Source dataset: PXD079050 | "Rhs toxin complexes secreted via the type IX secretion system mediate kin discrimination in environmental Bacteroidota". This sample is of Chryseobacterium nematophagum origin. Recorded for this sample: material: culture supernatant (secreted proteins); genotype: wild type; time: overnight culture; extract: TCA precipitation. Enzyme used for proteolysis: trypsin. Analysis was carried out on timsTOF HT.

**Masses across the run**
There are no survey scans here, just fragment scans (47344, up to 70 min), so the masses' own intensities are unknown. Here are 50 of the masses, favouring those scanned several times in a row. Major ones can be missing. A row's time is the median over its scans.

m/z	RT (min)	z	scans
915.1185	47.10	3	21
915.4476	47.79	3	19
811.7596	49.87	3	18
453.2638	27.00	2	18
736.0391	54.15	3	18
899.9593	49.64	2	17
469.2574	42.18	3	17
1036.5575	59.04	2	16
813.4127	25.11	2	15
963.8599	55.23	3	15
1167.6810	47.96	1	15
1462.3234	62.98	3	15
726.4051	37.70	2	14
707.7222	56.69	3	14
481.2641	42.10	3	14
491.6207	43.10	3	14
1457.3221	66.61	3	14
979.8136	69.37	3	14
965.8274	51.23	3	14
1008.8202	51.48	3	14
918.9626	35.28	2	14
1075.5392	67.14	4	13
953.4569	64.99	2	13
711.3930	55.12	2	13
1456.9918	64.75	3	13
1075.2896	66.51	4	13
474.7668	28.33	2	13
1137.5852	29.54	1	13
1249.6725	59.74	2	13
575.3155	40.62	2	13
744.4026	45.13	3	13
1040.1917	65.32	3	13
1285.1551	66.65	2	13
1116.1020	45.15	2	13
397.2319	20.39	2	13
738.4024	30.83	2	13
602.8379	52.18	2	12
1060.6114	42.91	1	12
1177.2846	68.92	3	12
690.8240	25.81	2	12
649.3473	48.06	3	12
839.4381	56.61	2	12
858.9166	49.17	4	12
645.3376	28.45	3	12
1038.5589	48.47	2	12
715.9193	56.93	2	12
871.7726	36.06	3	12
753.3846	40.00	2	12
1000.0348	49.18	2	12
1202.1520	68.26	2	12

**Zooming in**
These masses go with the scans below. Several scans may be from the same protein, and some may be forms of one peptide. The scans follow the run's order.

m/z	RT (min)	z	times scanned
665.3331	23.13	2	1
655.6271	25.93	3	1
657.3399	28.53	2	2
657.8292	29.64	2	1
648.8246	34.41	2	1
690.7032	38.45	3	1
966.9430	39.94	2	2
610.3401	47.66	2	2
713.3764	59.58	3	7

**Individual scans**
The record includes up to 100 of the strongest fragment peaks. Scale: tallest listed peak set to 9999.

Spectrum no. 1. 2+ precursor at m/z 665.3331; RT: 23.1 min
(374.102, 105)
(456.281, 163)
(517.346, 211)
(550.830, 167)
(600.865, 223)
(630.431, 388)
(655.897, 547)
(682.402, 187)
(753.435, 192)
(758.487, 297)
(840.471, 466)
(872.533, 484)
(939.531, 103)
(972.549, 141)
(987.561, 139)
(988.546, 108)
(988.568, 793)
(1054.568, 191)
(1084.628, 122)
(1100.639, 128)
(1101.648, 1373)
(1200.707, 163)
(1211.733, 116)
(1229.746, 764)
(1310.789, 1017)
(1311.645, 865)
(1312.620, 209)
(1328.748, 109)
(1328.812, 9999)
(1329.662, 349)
Proposed sequence: QM(+15.99)DVSAGTIHVR (prob. 90%)
Protein: AsnC family transcriptional regulator (D1631_15395, A0A3M7TJD9)
Peak identities:
840.471 y8
1329.662 parent
753.435 y7
1054.568 y10
682.402 y6
374.102 b3-17
939.531 y9
Likely interfering peptide: VKIDNQIITRK, charge 2, m/z 664.41; its peaks: b4 456.281, y4 517.346, y5 630.431, y6 758.487, y7 872.533, y8 987.561, y9 1100.639

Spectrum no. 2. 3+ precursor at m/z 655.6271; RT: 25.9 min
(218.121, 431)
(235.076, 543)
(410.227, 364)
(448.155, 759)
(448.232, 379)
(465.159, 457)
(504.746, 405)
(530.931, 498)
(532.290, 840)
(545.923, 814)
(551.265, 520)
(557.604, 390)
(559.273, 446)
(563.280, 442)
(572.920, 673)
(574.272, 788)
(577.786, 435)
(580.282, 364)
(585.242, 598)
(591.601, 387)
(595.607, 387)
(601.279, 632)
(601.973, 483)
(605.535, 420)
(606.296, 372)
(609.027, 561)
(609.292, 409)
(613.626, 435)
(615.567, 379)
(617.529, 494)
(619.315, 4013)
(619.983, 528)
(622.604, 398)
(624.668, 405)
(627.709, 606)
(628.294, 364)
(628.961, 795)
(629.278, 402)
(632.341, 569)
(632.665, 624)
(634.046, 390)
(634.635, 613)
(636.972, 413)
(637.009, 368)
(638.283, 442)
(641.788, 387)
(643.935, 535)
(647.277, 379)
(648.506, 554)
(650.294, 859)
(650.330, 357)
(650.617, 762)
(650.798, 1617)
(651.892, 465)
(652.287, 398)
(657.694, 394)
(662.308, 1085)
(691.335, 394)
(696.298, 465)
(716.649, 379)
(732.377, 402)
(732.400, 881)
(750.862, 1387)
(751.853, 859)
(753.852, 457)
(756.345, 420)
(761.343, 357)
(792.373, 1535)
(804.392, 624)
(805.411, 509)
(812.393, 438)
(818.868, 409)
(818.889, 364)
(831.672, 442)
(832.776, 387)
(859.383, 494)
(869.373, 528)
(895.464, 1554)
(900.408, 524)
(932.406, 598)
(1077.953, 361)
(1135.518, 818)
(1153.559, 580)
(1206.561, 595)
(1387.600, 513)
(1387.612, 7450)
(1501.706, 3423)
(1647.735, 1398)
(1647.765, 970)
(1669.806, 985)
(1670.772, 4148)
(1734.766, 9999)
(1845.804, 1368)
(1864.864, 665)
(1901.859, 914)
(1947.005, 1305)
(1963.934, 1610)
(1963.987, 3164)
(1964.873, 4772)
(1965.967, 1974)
Proposed sequence: TESM(+15.99)ISM(+15.99)EEYLSDKNR (prob. 99%)
Protein: AsnC family transcriptional regulator (D1631_15395, A0A3M7TJD9)
Peak identities:
1734.766 y14
1387.612 y11
1670.772 y14-64
619.315 y5
650.798 y10^2
895.464 y7
1647.735 y13
750.862 y12^2
1845.804 y15-18
732.400 y6
532.290 y4
1135.518 y9-18
601.279 b6-64
932.406 y15^2
1153.559 y9
900.408 y15-64^2
859.383 y14-17^2
465.159 b4
641.788 y10-18^2
448.232 y7^2
647.277 b6-18

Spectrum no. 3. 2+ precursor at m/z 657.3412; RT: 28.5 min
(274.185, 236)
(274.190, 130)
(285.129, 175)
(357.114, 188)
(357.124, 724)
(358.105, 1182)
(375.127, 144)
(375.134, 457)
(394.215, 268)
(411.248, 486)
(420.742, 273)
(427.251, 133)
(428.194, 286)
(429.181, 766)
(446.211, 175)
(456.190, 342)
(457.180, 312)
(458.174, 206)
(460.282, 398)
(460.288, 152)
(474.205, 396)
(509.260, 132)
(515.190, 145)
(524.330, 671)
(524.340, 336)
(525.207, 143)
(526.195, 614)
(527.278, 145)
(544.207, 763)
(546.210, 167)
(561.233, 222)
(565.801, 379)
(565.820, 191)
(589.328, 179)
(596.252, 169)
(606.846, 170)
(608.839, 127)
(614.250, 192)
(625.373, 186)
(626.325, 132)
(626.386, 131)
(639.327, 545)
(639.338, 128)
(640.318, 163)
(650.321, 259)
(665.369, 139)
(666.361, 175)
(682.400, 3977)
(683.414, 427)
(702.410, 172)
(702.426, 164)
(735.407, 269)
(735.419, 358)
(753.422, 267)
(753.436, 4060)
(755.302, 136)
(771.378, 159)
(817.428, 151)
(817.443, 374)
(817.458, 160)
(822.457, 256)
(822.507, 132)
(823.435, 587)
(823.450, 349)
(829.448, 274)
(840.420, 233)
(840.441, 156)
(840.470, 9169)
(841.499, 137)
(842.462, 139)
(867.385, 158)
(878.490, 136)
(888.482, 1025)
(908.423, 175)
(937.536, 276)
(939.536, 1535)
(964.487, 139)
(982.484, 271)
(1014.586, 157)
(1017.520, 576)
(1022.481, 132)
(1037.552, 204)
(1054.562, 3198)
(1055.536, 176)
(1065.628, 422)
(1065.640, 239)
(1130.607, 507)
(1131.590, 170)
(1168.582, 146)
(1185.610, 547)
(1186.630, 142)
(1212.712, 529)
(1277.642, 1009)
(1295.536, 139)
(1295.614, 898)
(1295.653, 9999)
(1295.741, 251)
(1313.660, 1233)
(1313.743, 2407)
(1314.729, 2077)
Compared with scan 1, the neutral mass is about 15.98 Da lighter. The peaks in common include that scan's y6, y7, y8, y9 and y10.
Proposed sequence: QMDVSAGTIHVR (prob. 99%)
Protein: AsnC family transcriptional regulator (D1631_15395, A0A3M7TJD9)
Peak identities:
840.470 y8
753.436 y7
682.400 y6
1054.562 y10
939.536 y9
1313.660 parent
358.105 b3-17
544.207 b5-17
357.124 b3-18
524.330 y4
823.435 y8-17
1185.610 y11
411.248 y3
375.134 b3
474.205 b4
735.419 y7-18
456.190 b4-18
457.180 b4-17
420.742 y8^2
394.215 y3-17
822.457 y8-18
561.233 b5
1037.552 y10-17
614.250 b6-18
625.373 y5
1168.582 y11-17
665.369 y6-17
1022.481 b10-18
274.190 y2
Likely interfering peptide: ALIEADIEGQKK, charge 2, m/z 657.87; its peaks: y4 460.288, y5 589.328, y6 702.410, y7 817.443, y8 888.482, y9 1017.520, y10 1130.607

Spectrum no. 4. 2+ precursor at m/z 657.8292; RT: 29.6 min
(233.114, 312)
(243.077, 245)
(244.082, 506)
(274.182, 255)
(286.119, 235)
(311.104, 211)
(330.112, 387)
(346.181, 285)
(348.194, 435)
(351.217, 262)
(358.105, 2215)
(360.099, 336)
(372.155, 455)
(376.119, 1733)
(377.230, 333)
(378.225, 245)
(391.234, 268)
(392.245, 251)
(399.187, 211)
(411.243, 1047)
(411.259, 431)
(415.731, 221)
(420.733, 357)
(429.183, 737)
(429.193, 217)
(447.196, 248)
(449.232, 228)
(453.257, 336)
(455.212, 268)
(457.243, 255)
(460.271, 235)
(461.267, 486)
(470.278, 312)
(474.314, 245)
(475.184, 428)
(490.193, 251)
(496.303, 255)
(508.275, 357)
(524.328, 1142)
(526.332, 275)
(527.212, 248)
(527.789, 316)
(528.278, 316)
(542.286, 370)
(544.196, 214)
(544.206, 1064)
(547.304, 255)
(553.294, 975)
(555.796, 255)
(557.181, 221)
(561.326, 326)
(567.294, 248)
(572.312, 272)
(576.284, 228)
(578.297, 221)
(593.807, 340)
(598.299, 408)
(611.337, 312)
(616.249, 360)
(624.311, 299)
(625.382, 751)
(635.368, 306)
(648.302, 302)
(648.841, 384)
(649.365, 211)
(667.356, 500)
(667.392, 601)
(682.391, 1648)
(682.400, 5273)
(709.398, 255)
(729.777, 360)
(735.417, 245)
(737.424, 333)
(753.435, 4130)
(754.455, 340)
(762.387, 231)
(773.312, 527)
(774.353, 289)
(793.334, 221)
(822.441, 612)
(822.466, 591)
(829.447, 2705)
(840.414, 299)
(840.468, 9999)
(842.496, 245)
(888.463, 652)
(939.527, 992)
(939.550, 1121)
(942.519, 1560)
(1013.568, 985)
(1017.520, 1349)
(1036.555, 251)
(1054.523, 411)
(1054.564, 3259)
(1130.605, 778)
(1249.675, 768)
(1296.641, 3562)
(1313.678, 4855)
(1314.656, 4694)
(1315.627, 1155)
Relative to scan 3, this peptide measures about 0.98 Da heavier. Recurring here: scan 3's y4, y5, y6, y7, y8, y8^2, y9 and y10. Shifted by that mass: that scan's b3 to 376.119, b4 to 475.184.
Proposed sequence: Q(+0.98)MDVSAGTIHVR (prob. 95%)
Protein: AsnC family transcriptional regulator (D1631_15395, A0A3M7TJD9)
Peak identities:
840.468 y8
682.400 y6
753.435 y7
1054.564 y10
358.105 b3-18
376.119 b3
524.328 y4
544.206 b5-18
411.243 y3
939.527 y9
625.382 y5
822.466 y8-18
773.312 b8-18
461.267 y9-18^2
475.184 b4
420.733 y8^2
527.789 y10^2
470.278 y9^2
1036.555 y10-18
243.077 b2-18
735.417 y7-18

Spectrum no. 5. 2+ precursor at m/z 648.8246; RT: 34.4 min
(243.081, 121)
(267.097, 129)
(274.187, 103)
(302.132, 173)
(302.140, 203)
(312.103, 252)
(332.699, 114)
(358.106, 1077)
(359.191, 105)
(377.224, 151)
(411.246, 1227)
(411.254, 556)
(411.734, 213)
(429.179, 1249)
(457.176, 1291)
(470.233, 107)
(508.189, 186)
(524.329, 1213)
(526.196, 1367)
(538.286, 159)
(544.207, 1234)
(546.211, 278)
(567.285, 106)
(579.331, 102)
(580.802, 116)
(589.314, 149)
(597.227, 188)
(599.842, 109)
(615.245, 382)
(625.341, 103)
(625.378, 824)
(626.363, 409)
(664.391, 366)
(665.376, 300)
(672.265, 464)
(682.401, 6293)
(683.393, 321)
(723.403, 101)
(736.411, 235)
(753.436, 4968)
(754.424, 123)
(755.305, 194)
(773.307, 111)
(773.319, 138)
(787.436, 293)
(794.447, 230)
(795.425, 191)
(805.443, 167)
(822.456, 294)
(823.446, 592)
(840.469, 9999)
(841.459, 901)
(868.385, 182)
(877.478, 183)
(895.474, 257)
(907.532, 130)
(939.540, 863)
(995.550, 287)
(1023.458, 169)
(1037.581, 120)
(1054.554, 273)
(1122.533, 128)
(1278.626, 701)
Compared with scan 3, the neutral mass is about 17.03 Da lighter. The peaks in common include scan 3's y3, y4, y5, y6, y7, y8, y9 and y10. Moved by the same mass: that scan's b3 to 358.106, b4 to 457.176, b5 to 544.207.
Proposed sequence: (-17.03)-QMDVSAGTIHVR (prob. 99%)
Protein: AsnC family transcriptional regulator (D1631_15395, A0A3M7TJD9)
Peak identities:
840.469 y8
682.401 y6
753.436 y7
526.196 b5-18
457.176 b4
429.179 a4
544.207 b5
411.246 y3
524.329 y4
358.106 b3
939.540 y9
625.378 y5
823.446 y8-17
672.265 b7
615.245 b6
664.391 y6-18
665.376 y6-17
822.456 y8-18
1054.554 y10
736.411 y7-17
411.734 y8-18^2
755.305 b8-18
597.227 b6-18
868.385 b9-18
302.132 int(DVS)
1023.458 b10
377.224 y7^2
773.319 b8
1122.533 b11
243.081 b2
332.699 y6-18^2
274.187 y2

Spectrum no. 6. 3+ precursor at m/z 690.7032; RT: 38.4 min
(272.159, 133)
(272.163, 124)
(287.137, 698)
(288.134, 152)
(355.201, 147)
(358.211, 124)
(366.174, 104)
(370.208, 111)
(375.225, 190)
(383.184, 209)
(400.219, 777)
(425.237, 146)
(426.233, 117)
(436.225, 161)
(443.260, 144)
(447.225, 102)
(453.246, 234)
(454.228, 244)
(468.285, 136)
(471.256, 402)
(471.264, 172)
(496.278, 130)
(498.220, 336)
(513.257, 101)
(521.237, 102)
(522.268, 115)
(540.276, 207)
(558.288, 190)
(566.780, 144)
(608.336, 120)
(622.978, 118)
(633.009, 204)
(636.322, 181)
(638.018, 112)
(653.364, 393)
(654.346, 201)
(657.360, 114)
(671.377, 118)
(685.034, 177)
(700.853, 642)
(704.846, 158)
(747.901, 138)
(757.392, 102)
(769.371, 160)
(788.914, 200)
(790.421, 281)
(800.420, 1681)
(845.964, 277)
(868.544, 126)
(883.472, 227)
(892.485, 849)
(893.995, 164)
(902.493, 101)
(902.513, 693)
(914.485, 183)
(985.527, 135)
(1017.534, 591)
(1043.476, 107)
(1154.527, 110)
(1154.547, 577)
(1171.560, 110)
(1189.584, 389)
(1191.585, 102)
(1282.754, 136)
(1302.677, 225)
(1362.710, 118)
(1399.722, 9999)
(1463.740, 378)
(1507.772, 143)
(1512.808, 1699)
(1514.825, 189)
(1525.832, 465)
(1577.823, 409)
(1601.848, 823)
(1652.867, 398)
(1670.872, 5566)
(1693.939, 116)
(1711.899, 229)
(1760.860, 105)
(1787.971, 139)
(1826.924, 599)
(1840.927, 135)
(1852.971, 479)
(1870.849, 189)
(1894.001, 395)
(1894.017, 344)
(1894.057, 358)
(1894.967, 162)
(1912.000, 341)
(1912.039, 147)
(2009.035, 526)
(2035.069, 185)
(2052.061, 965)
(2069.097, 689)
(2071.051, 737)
Proposed sequence: TGQLASIPIGDNGRNSIEVK isolated at M+1 (prob. 90%)
Protein: Thiol-activated cytolysin (D1632_04110, A0A3M7LGC3)
Peak identities:
400.219 b4
287.137 b3
902.513 y8
2069.097 parent
471.256 b5
1652.867 y16-17
1894.001 y18-17
653.364 b7-18
454.228 b5-17
453.246 b5-18
883.472 y17-17^2
540.276 b6-18
654.346 b7-17
375.225 y3
558.288 b6
443.260 a5
747.901 b15^2
671.377 b7
1362.710 b14-18
1171.560 y11-17

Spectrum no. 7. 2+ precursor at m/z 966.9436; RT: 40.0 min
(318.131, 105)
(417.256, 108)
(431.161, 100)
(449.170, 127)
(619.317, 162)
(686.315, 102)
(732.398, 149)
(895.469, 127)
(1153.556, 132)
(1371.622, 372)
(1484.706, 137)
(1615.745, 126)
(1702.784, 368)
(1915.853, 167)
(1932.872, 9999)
Compared with scan 2, the neutral mass is about 31.99 Da lighter. Shared peaks include that scan's y5, y6, y7 and y9. Shifted by that mass: scan 2's y13 to 1615.745, y14 to 1702.784.
Proposed sequence: TESMISMEEYLSDKNR (prob. 99%)
Protein: AsnC family transcriptional regulator (D1631_15395, A0A3M7TJD9)
Peak identities:
1932.872 parent
1371.622 y11
1702.784 y14
619.317 y5
732.398 y6
1484.706 y12
1153.556 y9
895.469 y7
449.170 b4
1615.745 y13
417.256 y3
318.131 b3
686.315 y11^2
431.161 b4-18

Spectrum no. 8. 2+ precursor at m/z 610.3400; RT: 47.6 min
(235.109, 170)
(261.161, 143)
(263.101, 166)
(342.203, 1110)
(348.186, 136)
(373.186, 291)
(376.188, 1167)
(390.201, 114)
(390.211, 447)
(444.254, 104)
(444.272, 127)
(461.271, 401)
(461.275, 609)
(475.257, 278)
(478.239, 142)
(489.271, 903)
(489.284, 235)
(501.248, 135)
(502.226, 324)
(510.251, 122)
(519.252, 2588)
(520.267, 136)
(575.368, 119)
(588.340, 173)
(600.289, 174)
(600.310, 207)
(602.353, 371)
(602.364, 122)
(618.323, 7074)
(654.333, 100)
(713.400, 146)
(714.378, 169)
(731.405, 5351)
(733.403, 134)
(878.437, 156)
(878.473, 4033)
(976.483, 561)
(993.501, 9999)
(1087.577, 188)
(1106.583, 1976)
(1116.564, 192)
Proposed sequence: ILDFLVENTR (prob. 99%)
Protein: AsnC family transcriptional regulator (D1631_15395, A0A3M7TJD9)
Peak identities:
993.501 y8
618.323 y5
731.405 y6
878.473 y7
519.252 y4
1106.583 y9
376.188 int(LDF)
342.203 b3
489.271 b4
461.275 a4
976.483 y8-17
390.211 y3
602.353 b5
502.226 y4-17
373.186 y3-17
475.257 int(DFLV)
600.310 y5-18
235.109 int(DF-28)
714.378 y6-17
263.101 int(DF)
713.400 y6-18
261.161 int(FL)

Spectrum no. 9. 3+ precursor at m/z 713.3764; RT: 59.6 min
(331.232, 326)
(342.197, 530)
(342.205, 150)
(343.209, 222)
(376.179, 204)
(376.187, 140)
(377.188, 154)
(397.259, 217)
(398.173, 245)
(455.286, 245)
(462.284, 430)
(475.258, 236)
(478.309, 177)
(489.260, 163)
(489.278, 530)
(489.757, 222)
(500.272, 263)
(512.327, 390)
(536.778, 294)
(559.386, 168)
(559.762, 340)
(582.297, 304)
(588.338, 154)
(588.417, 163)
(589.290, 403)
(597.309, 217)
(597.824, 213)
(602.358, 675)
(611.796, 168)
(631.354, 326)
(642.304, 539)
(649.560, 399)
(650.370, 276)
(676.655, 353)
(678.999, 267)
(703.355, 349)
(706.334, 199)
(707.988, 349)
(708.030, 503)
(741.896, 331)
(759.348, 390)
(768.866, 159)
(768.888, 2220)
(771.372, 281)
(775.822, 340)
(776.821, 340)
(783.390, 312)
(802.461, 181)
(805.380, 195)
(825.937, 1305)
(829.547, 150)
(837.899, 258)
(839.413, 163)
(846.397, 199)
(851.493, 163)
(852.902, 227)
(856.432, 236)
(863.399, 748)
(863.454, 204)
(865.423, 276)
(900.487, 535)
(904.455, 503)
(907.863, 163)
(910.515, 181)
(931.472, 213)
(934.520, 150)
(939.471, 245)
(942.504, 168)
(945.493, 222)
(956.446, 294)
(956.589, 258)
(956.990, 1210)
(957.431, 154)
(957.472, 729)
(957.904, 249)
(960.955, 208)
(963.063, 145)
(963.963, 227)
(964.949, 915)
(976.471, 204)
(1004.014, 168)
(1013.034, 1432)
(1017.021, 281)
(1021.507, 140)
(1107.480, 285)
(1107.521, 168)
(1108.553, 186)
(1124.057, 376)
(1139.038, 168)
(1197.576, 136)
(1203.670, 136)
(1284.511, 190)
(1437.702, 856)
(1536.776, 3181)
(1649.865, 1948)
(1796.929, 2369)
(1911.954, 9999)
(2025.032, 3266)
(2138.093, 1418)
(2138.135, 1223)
Proposed sequence: ILDFLVEN(+0.98)TRMPFTEIAK (prob. 40%)
Protein: AsnC family transcriptional regulator (D1631_15395, A0A3M7TJD9), if the peptide is right
Peak identities:
1911.954 y16
2025.032 y17
1536.776 y13
1796.929 y15
768.888 y13^2
1649.865 y14
1013.034 y17^2
2138.135 parent
1437.702 y12
602.358 b5
489.278 b4
904.455 b15^2
331.232 y3
475.258 int(DFLV)
945.493 b8
1004.014 y17-18^2
342.205 b3
376.187 int(LDF)

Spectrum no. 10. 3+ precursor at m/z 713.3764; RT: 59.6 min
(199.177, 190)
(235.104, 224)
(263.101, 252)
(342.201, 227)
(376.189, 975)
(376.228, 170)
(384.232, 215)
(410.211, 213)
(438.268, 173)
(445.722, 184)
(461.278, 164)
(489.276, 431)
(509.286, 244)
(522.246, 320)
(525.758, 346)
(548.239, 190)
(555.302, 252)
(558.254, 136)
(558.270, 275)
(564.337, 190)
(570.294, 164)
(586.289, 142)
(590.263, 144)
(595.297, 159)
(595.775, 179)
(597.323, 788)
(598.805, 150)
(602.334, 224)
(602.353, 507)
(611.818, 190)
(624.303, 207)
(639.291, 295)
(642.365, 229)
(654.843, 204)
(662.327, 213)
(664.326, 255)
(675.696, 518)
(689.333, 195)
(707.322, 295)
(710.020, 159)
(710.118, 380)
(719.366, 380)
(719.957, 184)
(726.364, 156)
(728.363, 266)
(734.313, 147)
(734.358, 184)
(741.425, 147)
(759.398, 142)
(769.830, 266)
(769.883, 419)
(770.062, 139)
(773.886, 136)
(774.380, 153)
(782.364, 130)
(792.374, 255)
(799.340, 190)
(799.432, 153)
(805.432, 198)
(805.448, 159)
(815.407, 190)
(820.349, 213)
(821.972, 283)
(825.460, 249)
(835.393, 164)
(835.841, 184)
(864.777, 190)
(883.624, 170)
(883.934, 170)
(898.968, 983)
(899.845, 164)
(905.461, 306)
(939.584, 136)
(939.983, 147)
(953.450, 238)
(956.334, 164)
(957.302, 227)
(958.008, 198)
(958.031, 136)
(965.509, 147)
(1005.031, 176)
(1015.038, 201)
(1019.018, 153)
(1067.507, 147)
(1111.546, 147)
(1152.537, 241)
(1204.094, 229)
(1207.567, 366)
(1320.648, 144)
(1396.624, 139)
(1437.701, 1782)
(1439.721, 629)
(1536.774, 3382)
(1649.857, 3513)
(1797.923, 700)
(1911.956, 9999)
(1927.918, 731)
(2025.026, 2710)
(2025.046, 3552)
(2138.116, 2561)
Compared with scan 8, this peptide measures about 918.44 Da heavier. Recurring here: that scan's b3, b4 and b5. Moved by the same mass: scan 8's y4 to 1437.701 (y12 here), y5 to 1536.774 (y13 here), y6 to 1649.857 (y14 here), y8 to 1911.956 (y16 here), y9 to 2025.046 (y17 here).
Proposed sequence: ILDFLVEN(+0.98)TRMPFTEIAK (prob. 98%)
Protein: AsnC family transcriptional regulator (D1631_15395, A0A3M7TJD9)
Peak identities:
1911.956 y16
2025.046 y17
1649.857 y14
1536.774 y13
2138.116 parent
1437.701 y12
898.968 y15^2
376.189 int(LDF)
597.323 y10^2
602.353 b5
489.276 b4
719.366 y12^2
263.101 int(DF)
342.201 b3
654.843 y11^2
199.177 a2
461.278 a4
805.448 y7

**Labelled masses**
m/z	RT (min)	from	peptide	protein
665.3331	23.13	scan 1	QM(+15.99)DVSAGTIHVR	AsnC family transcriptional regulator (A0A3M7TJD9)
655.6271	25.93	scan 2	TESM(+15.99)ISM(+15.99)EEYLSDKNR	AsnC family transcriptional regulator (A0A3M7TJD9)
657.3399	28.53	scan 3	QMDVSAGTIHVR	AsnC family transcriptional regulator (A0A3M7TJD9)
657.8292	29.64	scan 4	Q(+0.98)MDVSAGTIHVR	AsnC family transcriptional regulator (A0A3M7TJD9)
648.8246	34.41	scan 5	(-17.03)-QMDVSAGTIHVR	AsnC family transcriptional regulator (A0A3M7TJD9)
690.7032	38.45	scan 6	TGQLASIPIGDNGRNSIEVK isolated at M+1	Thiol-activated cytolysin (A0A3M7LGC3)
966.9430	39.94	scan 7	TESMISMEEYLSDKNR	AsnC family transcriptional regulator (A0A3M7TJD9)
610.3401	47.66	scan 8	ILDFLVENTR	AsnC family transcriptional regulator (A0A3M7TJD9)
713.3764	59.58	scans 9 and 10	ILDFLVEN(+0.98)TRMPFTEIAK	AsnC family transcriptional regulator (A0A3M7TJD9)

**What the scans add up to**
- Scans 1, 2, 3, 4, 5, 7, 8 and 10: 4 peptides of AsnC family transcriptional regulator (D1631_15395, A0A3M7TJD9). These scans cover residues 12-41 and 134-149 of its 156 residues. Scan 9 may belong here too.